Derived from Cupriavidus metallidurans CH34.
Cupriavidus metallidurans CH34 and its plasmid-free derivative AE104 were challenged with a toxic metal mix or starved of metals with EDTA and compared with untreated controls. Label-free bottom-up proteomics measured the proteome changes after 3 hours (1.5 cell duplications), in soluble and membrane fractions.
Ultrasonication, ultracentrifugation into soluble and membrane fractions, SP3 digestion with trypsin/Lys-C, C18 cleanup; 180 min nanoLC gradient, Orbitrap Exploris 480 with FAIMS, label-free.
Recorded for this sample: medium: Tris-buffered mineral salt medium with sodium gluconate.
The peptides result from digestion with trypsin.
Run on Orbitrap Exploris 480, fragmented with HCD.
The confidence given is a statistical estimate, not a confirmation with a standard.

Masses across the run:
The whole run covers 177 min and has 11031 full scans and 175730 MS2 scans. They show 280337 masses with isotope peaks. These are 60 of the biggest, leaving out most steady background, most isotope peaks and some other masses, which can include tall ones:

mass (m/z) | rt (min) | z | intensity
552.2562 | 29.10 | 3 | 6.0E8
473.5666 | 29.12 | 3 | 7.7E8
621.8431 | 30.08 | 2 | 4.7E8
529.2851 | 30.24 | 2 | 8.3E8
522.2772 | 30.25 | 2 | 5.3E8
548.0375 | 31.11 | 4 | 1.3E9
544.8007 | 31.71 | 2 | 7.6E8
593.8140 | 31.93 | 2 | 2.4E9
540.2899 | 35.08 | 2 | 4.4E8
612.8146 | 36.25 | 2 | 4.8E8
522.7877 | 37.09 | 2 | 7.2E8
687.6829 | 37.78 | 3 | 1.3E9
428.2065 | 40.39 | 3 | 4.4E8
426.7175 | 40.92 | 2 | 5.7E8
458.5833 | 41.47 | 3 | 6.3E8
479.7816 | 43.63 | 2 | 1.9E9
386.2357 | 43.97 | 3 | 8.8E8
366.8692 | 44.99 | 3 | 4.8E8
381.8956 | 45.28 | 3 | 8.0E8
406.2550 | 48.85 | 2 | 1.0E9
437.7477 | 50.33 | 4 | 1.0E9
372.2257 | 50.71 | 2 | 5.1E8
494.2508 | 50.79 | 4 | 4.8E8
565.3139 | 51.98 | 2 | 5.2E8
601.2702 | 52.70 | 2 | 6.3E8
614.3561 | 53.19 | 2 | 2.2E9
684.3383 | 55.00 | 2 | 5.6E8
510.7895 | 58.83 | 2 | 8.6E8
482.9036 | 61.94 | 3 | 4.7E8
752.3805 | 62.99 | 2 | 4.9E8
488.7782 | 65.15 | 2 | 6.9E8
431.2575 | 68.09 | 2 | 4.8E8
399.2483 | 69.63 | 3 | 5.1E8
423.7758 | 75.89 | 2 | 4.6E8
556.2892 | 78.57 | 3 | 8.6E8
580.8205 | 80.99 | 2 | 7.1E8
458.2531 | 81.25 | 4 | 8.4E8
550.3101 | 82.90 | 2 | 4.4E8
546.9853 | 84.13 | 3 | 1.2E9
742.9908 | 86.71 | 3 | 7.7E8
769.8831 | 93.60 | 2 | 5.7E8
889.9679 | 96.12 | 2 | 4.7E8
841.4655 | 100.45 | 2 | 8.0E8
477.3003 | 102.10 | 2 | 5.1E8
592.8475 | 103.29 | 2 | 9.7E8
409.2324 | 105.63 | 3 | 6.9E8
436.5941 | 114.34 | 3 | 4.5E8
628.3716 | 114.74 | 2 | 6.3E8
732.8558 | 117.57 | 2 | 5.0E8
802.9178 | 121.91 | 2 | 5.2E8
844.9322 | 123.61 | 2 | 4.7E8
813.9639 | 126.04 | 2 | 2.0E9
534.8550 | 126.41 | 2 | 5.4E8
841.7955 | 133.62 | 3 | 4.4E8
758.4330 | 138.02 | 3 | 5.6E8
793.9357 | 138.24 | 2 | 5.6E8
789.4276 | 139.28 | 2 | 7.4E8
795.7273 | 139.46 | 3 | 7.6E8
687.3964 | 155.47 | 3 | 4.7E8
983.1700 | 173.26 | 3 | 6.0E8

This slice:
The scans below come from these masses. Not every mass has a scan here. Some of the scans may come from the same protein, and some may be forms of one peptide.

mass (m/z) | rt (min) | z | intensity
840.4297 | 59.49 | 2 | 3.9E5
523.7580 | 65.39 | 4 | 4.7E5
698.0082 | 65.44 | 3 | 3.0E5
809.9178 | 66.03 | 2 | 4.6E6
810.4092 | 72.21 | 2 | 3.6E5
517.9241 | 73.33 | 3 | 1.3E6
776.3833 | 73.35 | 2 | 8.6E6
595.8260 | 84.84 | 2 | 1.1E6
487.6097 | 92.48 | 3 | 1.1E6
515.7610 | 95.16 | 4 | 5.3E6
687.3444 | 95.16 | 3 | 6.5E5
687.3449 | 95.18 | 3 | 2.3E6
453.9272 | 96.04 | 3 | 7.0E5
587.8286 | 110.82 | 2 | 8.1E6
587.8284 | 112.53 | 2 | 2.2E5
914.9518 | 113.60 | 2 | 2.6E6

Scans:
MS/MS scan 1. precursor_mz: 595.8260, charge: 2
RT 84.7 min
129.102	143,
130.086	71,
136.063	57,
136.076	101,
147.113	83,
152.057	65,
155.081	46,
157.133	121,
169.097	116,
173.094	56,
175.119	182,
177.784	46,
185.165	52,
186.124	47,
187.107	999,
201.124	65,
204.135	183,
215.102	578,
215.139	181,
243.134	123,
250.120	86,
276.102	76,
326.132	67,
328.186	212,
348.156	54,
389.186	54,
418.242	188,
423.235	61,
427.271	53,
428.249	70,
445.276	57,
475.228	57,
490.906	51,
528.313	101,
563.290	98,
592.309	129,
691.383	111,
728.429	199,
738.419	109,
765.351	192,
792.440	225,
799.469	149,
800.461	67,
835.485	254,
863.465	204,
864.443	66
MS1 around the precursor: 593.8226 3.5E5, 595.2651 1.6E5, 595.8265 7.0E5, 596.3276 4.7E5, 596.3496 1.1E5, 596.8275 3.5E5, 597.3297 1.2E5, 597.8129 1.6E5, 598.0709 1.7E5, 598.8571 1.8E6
Labelled peaks: 147.113 (y(1)+), 204.135 (y(2)+), 445.276 (y(4)+), 592.309 (y(5)+), 691.383 (y(6)+), 863.465 (y(8)+), 215.102 (b(2)+), 328.186 (b(3)+), 129.102 (y(1)-H2O+), 130.086 (y(1)-NH3+), 186.124 (y(2)-H2O+), 428.249 (y(4)-NH3+), 528.313 (y(5)-CH4SO+), 728.429 (y(7)-CH4SO+), 799.469 (y(8)-CH4SO+), 423.235 (y(8)-H2O++), 187.107 (a(2)+), 201.124 (internal-TV), 276.102 (internal-M[+15.9949]Q), 348.156 (internal-TVM[+15.9949]), 389.186 (internal-M[+15.9949]QI)
Match: DVLATVM[+15.9949]QIGK
ID confidence: 0.99
Other possibilities: none
Protein: Fused 3-hydroxybutyryl-CoA epimerase and delta(3)-cis-delta(2)-trans-enoyl-CoA isomerase and enoyl-CoA hydratase 3-hydroxyacyl-CoA dehydrogenase (fadB, Q1LM92)

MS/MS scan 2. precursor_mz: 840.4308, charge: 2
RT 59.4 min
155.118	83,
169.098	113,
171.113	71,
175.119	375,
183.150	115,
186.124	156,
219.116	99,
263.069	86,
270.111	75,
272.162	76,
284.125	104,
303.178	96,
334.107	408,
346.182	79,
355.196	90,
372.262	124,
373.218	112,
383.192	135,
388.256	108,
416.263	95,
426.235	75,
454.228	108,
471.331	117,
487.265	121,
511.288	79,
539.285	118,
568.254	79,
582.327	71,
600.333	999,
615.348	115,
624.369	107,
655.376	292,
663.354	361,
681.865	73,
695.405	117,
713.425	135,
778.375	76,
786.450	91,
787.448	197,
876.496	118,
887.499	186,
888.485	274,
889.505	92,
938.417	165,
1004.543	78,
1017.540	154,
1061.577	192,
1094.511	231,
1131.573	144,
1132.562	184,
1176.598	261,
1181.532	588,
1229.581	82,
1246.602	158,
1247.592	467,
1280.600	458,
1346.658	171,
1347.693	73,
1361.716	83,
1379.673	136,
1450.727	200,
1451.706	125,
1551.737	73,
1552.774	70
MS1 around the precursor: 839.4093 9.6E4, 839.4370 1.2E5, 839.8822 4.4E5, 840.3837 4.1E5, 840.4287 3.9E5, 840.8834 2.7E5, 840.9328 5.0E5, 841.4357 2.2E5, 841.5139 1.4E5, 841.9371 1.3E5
Labelled peaks: 175.119 (y(1)+), 346.182 (y(3)+), 663.354 (y(6)+), 778.375 (y(7)+), 938.417 (y(8)+), 1094.511 (y(10)+), 1181.532 (y(11)+), 1280.600 (y(12)+), 1379.673 (y(13)+), 1450.727 (y(14)+), 1551.737 (y(15)+), 272.162 (internal-TAV)
Match: KTAVVSGVC[+57.0215]DGFIGNR
ID confidence: 0.99
Other possibilities: none
Protein: Fused 3-hydroxybutyryl-CoA epimerase and delta(3)-cis-delta(2)-trans-enoyl-CoA isomerase and enoyl-CoA hydratase 3-hydroxyacyl-CoA dehydrogenase (fadB, Q1LM92)

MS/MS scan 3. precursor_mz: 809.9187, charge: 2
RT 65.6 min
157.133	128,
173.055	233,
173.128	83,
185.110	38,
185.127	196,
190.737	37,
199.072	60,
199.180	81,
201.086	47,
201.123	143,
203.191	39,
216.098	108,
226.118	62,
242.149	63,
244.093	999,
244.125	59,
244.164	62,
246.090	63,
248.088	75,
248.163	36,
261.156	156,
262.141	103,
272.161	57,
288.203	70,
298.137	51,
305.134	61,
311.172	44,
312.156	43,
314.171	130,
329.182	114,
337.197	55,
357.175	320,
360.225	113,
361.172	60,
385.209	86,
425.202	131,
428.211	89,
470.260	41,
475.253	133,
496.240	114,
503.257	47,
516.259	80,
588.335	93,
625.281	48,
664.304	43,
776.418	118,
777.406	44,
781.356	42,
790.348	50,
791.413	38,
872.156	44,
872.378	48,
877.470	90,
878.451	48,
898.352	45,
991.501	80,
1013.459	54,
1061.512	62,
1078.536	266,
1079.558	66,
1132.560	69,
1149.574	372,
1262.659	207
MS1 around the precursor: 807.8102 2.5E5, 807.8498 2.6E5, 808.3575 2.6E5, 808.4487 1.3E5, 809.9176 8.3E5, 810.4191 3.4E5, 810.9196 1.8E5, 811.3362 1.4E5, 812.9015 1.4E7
Labelled peaks: 261.156 (y(2)+), 360.225 (y(3)+), 475.253 (y(4)+), 588.335 (y(5)+), 776.418 (y(7)+), 877.470 (y(8)+), 991.501 (y(9)+), 1078.536 (y(10)+), 1149.574 (y(11)+), 1262.659 (y(12)+), 173.055 (b(2)+), 244.093 (b(3)+), 357.175 (b(4)+), 470.260 (b(5)+), 244.125 (y(2)-NH3+), 1061.512 (y(10)-NH3+), 1132.560 (y(11)-NH3+), 216.098 (a(3)+), 329.182 (a(4)+), 157.133 (internal-AI-CO), 185.127 (internal-AI), 242.149 (internal-GAI), 272.161 (internal-LAS)
Match: DGAILASNTSTLDVNK
ID confidence: 0.99
Other possibilities: none
Protein: Fused 3-hydroxybutyryl-CoA epimerase and delta(3)-cis-delta(2)-trans-enoyl-CoA isomerase and enoyl-CoA hydratase 3-hydroxyacyl-CoA dehydrogenase (fadB, Q1LM92)

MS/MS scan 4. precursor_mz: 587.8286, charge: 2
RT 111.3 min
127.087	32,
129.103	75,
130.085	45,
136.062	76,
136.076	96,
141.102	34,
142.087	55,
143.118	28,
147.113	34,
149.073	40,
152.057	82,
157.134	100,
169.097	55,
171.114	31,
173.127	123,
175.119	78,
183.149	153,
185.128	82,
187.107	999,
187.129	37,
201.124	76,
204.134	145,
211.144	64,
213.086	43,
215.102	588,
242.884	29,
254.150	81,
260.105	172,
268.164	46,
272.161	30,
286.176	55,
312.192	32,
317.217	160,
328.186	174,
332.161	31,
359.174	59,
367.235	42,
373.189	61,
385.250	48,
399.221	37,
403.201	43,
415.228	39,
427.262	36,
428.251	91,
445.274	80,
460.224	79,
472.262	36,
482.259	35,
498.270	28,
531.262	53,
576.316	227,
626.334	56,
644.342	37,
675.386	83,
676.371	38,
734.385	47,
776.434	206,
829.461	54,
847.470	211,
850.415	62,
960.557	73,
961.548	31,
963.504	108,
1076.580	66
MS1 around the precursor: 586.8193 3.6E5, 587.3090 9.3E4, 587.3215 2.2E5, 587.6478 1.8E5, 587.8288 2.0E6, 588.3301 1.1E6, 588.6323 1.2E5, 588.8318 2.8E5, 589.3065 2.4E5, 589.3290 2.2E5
Against scan 1, this peptide measures about 15.99 Da lighter. Recurring here: scan 1's b(2)+, b(3)+, y(1)+, y(2)+ and y(4)+. Shifted by that mass: scan 1's y(5)+ to 576.316, y(6)+ to 675.386, y(8)+ to 847.470.
Labelled peaks: 147.113 (y(1)+), 204.134 (y(2)+), 317.217 (y(3)+), 445.274 (y(4)+), 576.316 (y(5)+), 675.386 (y(6)+), 776.434 (y(7)+), 847.470 (y(8)+), 960.557 (y(9)+), 215.102 (b(2)+), 328.186 (b(3)+), 399.221 (b(4)+), 129.103 (y(1)-H2O+), 130.085 (y(1)-NH3+), 428.251 (y(4)-NH3+), 829.461 (y(8)-H2O+), 415.228 (y(8)-H2O++), 472.262 (y(9)-NH3++), 482.259 (b(5)-H2O+), 187.107 (a(2)+), 143.118 (internal-IG-CO), 157.134 (internal-LA-CO), 171.114 (internal-IG), 173.127 (internal-TV-CO), 185.128 (internal-LA), 201.124 (internal-TV), 254.150 (internal-ATV-H2O), 260.105 (internal-MQ), 268.164 (internal-LAT-H2O), 272.161 (internal-ATV), 286.176 (internal-LAT), 332.161 (internal-TVM), 359.174 (internal-VMQ), 373.189 (internal-MQI), 403.201 (internal-ATVM), 460.224 (internal-TVMQ)
Match: DVLATVMQIGK
ID confidence: 0.99
Other possibilities: none
Protein: Fused 3-hydroxybutyryl-CoA epimerase and delta(3)-cis-delta(2)-trans-enoyl-CoA isomerase and enoyl-CoA hydratase 3-hydroxyacyl-CoA dehydrogenase (fadB, Q1LM92)

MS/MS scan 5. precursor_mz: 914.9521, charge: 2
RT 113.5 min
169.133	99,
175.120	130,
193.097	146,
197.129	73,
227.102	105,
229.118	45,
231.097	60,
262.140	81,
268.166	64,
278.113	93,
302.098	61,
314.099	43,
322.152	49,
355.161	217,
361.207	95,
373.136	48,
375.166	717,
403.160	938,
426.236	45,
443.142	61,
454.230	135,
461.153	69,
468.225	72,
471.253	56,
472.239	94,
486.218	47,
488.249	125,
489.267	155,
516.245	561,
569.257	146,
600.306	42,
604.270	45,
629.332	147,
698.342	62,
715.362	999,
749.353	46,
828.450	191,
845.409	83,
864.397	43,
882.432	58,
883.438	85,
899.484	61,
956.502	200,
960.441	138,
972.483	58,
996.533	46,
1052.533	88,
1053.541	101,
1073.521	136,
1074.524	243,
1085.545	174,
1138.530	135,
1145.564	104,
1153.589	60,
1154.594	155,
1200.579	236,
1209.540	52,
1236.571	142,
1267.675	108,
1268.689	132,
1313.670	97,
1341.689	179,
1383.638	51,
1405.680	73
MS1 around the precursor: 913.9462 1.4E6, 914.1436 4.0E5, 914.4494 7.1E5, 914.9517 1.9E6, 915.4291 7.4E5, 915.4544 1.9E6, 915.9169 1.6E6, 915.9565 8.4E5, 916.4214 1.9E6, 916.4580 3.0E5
Labelled peaks: 262.140 (y(2)+), 361.207 (y(3)+), 489.267 (y(4)+), 715.362 (y(6)+), 828.450 (y(7)+), 899.484 (y(8)+), 956.502 (y(9)+), 1085.545 (y(10)+), 1200.579 (y(11)+), 1313.670 (y(12)+), 403.160 (b(4)+), 516.245 (b(5)+), 629.332 (b(6)+), 471.253 (y(4)-H2O+), 472.239 (y(4)-NH3+), 600.306 (y(5)-H2O+), 698.342 (y(6)-NH3+), 375.166 (a(4)+), 488.249 (a(5)+), 227.102 (internal-PE), 229.118 (internal-LD), 302.098 (internal-DEG), 355.161 (internal-PEQ), 373.136 (internal-DEGA), 454.230 (internal-PEQV), 569.257 (internal-PEQVD)
Match: [-17.0265]-QAGYLLDEGALPEQVDK
ID confidence: 0.99
Other possibilities: none
Protein: Fused 3-hydroxybutyryl-CoA epimerase and delta(3)-cis-delta(2)-trans-enoyl-CoA isomerase and enoyl-CoA hydratase 3-hydroxyacyl-CoA dehydrogenase (fadB, Q1LM92)

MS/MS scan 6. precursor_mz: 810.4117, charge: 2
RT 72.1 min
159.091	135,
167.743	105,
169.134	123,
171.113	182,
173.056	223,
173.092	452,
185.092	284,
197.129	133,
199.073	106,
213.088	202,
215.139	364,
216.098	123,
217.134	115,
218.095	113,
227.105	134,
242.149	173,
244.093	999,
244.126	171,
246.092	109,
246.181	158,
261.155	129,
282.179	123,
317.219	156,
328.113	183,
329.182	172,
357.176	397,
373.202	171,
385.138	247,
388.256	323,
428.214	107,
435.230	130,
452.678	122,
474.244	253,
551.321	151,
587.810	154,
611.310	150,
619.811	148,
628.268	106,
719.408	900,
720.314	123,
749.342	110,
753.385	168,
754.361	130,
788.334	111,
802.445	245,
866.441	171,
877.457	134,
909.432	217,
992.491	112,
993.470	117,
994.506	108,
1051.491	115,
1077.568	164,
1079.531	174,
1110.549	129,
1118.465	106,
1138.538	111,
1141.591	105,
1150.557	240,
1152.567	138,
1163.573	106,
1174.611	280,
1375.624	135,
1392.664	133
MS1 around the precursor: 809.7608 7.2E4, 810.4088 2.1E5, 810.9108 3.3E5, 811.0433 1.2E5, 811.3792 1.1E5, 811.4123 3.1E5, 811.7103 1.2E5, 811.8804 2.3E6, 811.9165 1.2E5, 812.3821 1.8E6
Against scan 3, this peptide measures about 0.99 Da heavier. The peaks in common include scan 3's b(2)+, b(3)+, b(4)+, y(2)+ and y(8)+. Moved by the same mass: that scan's y(9)+ to 992.491, y(10)+ to 1079.531, y(11)+ to 1150.557.
Labelled peaks: 261.155 (y(2)+), 877.457 (y(8)+), 992.491 (y(9)+), 1079.531 (y(10)+), 1150.557 (y(11)+), 173.056 (b(2)+), 244.093 (b(3)+), 357.176 (b(4)+), 244.126 (y(2)-NH3+), 216.098 (a(3)+), 329.182 (a(4)+), 242.149 (internal-GAI)
Match: DGAILASN[+0.9840]TSTLDVNK
ID confidence: 0.98
Other possibilities: none
Protein: Fused 3-hydroxybutyryl-CoA epimerase and delta(3)-cis-delta(2)-trans-enoyl-CoA isomerase and enoyl-CoA hydratase 3-hydroxyacyl-CoA dehydrogenase (fadB, Q1LM92)

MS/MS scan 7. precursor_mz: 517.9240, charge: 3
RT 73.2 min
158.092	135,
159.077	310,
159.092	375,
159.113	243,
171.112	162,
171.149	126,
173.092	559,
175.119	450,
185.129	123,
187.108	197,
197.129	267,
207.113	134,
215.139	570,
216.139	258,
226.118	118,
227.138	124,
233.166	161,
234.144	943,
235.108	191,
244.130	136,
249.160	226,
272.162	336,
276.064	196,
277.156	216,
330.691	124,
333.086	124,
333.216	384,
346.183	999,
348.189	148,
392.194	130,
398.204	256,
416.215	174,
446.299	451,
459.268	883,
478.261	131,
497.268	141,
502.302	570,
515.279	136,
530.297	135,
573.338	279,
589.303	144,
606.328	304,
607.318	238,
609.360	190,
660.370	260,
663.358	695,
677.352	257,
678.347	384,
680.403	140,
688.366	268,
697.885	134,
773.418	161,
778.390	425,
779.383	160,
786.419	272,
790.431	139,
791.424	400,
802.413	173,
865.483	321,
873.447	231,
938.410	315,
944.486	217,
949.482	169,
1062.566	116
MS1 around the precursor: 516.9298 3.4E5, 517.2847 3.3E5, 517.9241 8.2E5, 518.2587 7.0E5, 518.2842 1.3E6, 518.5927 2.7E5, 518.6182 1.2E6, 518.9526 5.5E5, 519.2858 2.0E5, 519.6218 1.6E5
Relative to scan 2, this peptide measures about 128.10 Da lighter. Recurring here: scan 2's y(1)+, y(3)+, y(6)+, y(7)+ and y(8)+.
Labelled peaks: 175.119 (y(1)+), 346.183 (y(3)+), 459.268 (y(4)+), 606.328 (y(5)+), 663.358 (y(6)+), 778.390 (y(7)+), 938.410 (y(8)+), 173.092 (b(2)+), 272.162 (b(3)+), 515.279 (b(6)+), 158.092 (y(1)-NH3+), 589.303 (y(5)-NH3+), 497.268 (b(6)-H2O+), 226.118 (internal-VSG-H2O), 244.130 (internal-VSG), 333.086 (internal-C[+57.0215]DG)
Match: TAVVSGVC[+57.0215]DGFIGNR
ID confidence: 0.99
Other possibilities: none
Protein: Fused 3-hydroxybutyryl-CoA epimerase and delta(3)-cis-delta(2)-trans-enoyl-CoA isomerase and enoyl-CoA hydratase 3-hydroxyacyl-CoA dehydrogenase (fadB, Q1LM92)

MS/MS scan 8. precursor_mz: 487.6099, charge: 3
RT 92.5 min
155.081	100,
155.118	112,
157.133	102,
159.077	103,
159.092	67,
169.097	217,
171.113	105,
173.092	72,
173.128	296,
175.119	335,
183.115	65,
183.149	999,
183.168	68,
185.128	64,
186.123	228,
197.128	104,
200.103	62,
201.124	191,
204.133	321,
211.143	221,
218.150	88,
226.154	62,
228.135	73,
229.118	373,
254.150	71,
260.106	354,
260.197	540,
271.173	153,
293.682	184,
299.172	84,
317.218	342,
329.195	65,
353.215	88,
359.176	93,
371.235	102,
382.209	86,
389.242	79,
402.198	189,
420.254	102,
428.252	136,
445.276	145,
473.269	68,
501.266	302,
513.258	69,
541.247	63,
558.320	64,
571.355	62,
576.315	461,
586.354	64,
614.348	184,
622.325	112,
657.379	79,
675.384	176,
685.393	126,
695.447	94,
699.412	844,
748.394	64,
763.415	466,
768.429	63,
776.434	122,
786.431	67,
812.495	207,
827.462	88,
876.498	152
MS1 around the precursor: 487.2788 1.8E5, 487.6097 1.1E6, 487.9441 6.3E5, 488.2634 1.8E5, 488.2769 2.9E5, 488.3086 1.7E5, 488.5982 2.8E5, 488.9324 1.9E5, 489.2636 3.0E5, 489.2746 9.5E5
Against scan 4, this peptide measures about 286.17 Da heavier. Recurring here: that scan's y(2)+, y(3)+, y(4)+, y(5)+, y(6)+ and y(7)+. Moved by the same mass: scan 4's b(2)+ to 501.266 (b(5)+ here), b(3)+ to 614.348 (b(6)+ here), b(4)+ to 685.393 (b(7)+ here).
Labelled peaks: 204.133 (y(2)+), 317.218 (y(3)+), 445.276 (y(4)+), 576.315 (y(5)+), 675.384 (y(6)+), 776.434 (y(7)+), 159.077 (b(2)+), 402.198 (b(4)+), 501.266 (b(5)+), 614.348 (b(6)+), 685.393 (b(7)+), 786.431 (b(8)+), 186.123 (y(2)-H2O+), 428.252 (y(4)-NH3+), 768.429 (b(8)-H2O+), 473.269 (a(5)+), 586.354 (a(6)+), 299.172 (internal-QIG), 359.176 (internal-VMQ)
Match: TGKDVLATVMQIGK
ID confidence: 0.99
Other possibilities: none
Protein: Fused 3-hydroxybutyryl-CoA epimerase and delta(3)-cis-delta(2)-trans-enoyl-CoA isomerase and enoyl-CoA hydratase 3-hydroxyacyl-CoA dehydrogenase (fadB, Q1LM92)

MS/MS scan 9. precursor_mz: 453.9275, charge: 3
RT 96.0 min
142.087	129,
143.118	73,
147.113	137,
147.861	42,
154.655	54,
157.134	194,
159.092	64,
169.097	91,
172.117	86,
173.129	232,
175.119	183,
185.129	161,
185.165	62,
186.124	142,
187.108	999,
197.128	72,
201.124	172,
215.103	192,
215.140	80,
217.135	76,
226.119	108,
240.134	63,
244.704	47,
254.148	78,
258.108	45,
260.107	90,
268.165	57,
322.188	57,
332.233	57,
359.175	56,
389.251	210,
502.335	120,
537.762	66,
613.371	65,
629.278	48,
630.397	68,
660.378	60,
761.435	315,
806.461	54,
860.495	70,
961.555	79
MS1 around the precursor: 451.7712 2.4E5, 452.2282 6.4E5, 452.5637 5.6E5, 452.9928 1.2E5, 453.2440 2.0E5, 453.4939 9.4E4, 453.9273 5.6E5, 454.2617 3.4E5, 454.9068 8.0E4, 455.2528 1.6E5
Against scan 4, this peptide measures about 185.12 Da heavier. The peaks in common include that scan's b(2)+ and y(1)+. Shifted by that mass: scan 4's y(2)+ to 389.251 (y(3)+ here), y(3)+ to 502.335 (y(4)+ here), y(4)+ to 630.397 (y(5)+ here), y(5)+ to 761.435 (y(6)+ here), y(6)+ to 860.495 (y(7)+ here).
Labelled peaks: 147.113 (y(1)+), 332.233 (y(2)+), 389.251 (y(3)+), 502.335 (y(4)+), 630.397 (y(5)+), 761.435 (y(6)+), 860.495 (y(7)+), 961.555 (y(8)+), 215.103 (b(2)+), 613.371 (y(5)-NH3+), 187.108 (a(2)+), 157.134 (internal-LA-CO), 173.129 (internal-TV-CO), 185.129 (internal-LA), 201.124 (internal-TV), 260.107 (internal-MQ), 359.175 (internal-VMQ)
Match: DVLATVMQIGK[+57.0215]K
ID confidence: 0.85
Other possibilities: DVLATVMQIGKK[+57.0215], 0.05
The doubt is over which residue is modified.
Protein: Fused 3-hydroxybutyryl-CoA epimerase and delta(3)-cis-delta(2)-trans-enoyl-CoA isomerase and enoyl-CoA hydratase 3-hydroxyacyl-CoA dehydrogenase (fadB, Q1LM92)

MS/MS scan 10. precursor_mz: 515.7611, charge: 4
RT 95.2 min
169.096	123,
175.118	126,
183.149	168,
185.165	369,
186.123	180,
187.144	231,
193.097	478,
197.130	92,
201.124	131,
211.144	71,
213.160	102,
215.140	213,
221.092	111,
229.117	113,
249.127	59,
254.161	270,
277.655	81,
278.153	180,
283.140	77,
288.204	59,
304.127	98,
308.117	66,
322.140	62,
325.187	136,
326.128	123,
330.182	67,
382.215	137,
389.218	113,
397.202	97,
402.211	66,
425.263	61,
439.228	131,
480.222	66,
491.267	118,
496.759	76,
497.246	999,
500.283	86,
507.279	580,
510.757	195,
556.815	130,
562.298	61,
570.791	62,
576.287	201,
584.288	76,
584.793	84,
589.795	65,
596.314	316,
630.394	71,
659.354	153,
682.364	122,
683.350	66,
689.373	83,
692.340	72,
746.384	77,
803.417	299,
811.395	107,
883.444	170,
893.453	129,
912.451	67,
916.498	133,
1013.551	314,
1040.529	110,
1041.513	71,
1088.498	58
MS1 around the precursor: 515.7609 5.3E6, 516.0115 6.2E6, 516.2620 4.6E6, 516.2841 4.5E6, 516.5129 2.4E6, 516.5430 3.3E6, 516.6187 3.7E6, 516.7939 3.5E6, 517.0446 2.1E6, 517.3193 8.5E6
Labelled peaks: 278.153 (y(2)+), 491.267 (y(4)+), 562.298 (y(5)+), 659.354 (y(6)+), 330.182 (y(6)++), 746.384 (y(7)+), 893.453 (y(8)+), 1040.529 (y(9)+), 254.161 (b(2)+), 382.215 (b(3)+), 497.246 (b(4)+), 249.127 (b(4)++), 596.314 (b(5)+), 883.444 (b(8)+), 510.757 (b(9)++), 584.288 (b(10)++), 480.222 (b(4)-NH3+), 692.340 (b(12)-H2O++), 283.140 (internal-PAN), 326.128 (internal-GMH), 584.793 (b(10)++ M+1)
Match: RPQDVVGMHFFSPANVMK
ID confidence: 0.99
Other possibilities: none
Protein: Fused 3-hydroxybutyryl-CoA epimerase and delta(3)-cis-delta(2)-trans-enoyl-CoA isomerase and enoyl-CoA hydratase 3-hydroxyacyl-CoA dehydrogenase (fadB, Q1LM92)
Likely interfering peptide: GYTLVPLNLHYTR [z=3] - 175.118 (y(1)+), 221.092 (b(2)+), 322.140 (b(3)+), 439.228 (y(3)+), 576.287 (y(4)+), 689.373 (y(5)+), 803.417 (y(6)+), 916.498 (y(7)+), 1013.551 (y(8)+)

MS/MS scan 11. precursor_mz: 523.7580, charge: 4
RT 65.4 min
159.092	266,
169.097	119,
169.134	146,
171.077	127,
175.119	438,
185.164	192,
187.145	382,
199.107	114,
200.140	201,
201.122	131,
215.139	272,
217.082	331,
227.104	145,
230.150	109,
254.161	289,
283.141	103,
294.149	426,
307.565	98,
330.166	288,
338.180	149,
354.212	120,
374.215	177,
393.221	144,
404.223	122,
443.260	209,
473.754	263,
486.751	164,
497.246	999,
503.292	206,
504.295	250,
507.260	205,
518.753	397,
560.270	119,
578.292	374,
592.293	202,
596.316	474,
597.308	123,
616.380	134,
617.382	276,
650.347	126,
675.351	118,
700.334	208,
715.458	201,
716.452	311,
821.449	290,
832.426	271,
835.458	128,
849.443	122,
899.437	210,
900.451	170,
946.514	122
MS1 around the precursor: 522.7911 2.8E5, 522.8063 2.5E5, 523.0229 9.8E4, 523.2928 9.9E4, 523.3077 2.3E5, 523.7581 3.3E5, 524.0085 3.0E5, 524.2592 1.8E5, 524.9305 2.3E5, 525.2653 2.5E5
Relative to scan 10, the neutral mass is about 31.99 Da heavier. The peaks in common include scan 10's b(2)+, b(4)+ and b(5)+.
Labelled peaks: 294.149 (y(2)+), 393.221 (y(3)+), 507.260 (y(4)+), 578.292 (y(5)+), 675.351 (y(6)+), 338.180 (y(6)++), 254.161 (b(2)+), 497.246 (b(4)+), 596.316 (b(5)+), 899.437 (b(8)+), 518.753 (b(9)++), 592.293 (b(10)++), 230.150 (y(2)-CH4SO+), 443.260 (y(4)-CH4SO+), 700.334 (b(12)-H2O++), 283.141 (internal-PAN)
Match: RPQDVVGM[+15.9949]HFFSPANVM[+15.9949]K
ID confidence: 0.99
Other possibilities: none
Protein: Fused 3-hydroxybutyryl-CoA epimerase and delta(3)-cis-delta(2)-trans-enoyl-CoA isomerase and enoyl-CoA hydratase 3-hydroxyacyl-CoA dehydrogenase (fadB, Q1LM92)
Likely interfering peptide: TDIVIVSAAR [z=2] - 175.119 (y(1)+), 217.082 (b(2)+), 330.166 (b(3)+), 404.223 (y(4)+), 503.292 (y(5)+), 616.380 (y(6)+)

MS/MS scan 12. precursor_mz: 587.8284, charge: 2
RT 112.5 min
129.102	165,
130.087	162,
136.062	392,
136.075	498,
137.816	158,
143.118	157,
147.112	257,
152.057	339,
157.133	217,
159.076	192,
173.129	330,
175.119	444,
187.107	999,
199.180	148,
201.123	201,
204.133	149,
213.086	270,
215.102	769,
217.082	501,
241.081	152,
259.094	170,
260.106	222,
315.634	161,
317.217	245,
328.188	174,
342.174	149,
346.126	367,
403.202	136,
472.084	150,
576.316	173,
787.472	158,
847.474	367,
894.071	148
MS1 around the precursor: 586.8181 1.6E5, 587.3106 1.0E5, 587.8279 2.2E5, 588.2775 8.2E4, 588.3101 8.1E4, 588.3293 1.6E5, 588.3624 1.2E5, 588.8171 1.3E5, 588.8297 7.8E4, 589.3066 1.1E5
Same precursor as scan 4. The peaks in common include that scan's b(2)+, b(3)+, y(1)+, y(2)+, y(3)+, y(5)+ and y(8)+.
Labelled peaks: 147.112 (y(1)+), 204.133 (y(2)+), 317.217 (y(3)+), 576.316 (y(5)+), 847.474 (y(8)+), 215.102 (b(2)+), 328.188 (b(3)+), 129.102 (y(1)-H2O+), 130.087 (y(1)-NH3+), 187.107 (a(2)+), 403.202 (internal-ATVM)
Match: DVLATVMQIGK
ID confidence: 0.99
Other possibilities: none
Protein: Fused 3-hydroxybutyryl-CoA epimerase and delta(3)-cis-delta(2)-trans-enoyl-CoA isomerase and enoyl-CoA hydratase 3-hydroxyacyl-CoA dehydrogenase (fadB, Q1LM92)

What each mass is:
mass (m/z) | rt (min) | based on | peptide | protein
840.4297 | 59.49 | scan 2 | KTAVVSGVC[+57.0215]DGFIGNR | fadB
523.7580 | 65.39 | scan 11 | RPQDVVGM[+15.9949]HFFSPANVM[+15.9949]K | fadB
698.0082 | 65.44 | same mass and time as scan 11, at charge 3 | RPQDVVGM[+15.9949]HFFSPANVM[+15.9949]K | fadB
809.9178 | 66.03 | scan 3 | DGAILASNTSTLDVNK | fadB
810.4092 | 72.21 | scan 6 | DGAILASN[+0.9840]TSTLDVNK | fadB
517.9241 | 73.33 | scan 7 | TAVVSGVC[+57.0215]DGFIGNR | fadB
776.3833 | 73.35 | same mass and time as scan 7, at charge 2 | TAVVSGVC[+57.0215]DGFIGNR | fadB
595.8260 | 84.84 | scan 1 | DVLATVM[+15.9949]QIGK | fadB
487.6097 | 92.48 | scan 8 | TGKDVLATVMQIGK | fadB
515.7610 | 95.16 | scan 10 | RPQDVVGMHFFSPANVMK | fadB
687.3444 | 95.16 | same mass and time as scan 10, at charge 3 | RPQDVVGMHFFSPANVMK | fadB
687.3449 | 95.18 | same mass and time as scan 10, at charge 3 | RPQDVVGMHFFSPANVMK | fadB
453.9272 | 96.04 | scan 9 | DVLATVMQIGK[+57.0215]K (site uncertain) | fadB
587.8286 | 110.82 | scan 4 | DVLATVMQIGK | fadB
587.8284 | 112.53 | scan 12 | DVLATVMQIGK | fadB
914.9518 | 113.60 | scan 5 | [-17.0265]-QAGYLLDEGALPEQVDK | fadB

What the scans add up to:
- Scans 1, 2, 3, 4, 5, 6, 7, 8, 9, 10, 11 and 12: 8 peptides of Fused 3-hydroxybutyryl-CoA epimerase and delta(3)-cis-delta(2)-trans-enoyl-CoA isomerase and enoyl-CoA hydratase 3-hydroxyacyl-CoA dehydrogenase (fadB, Q1LM92). These scans cover residues 399-414, 421-438, 448-462, 465-480 and 488-504 of its 693 residues.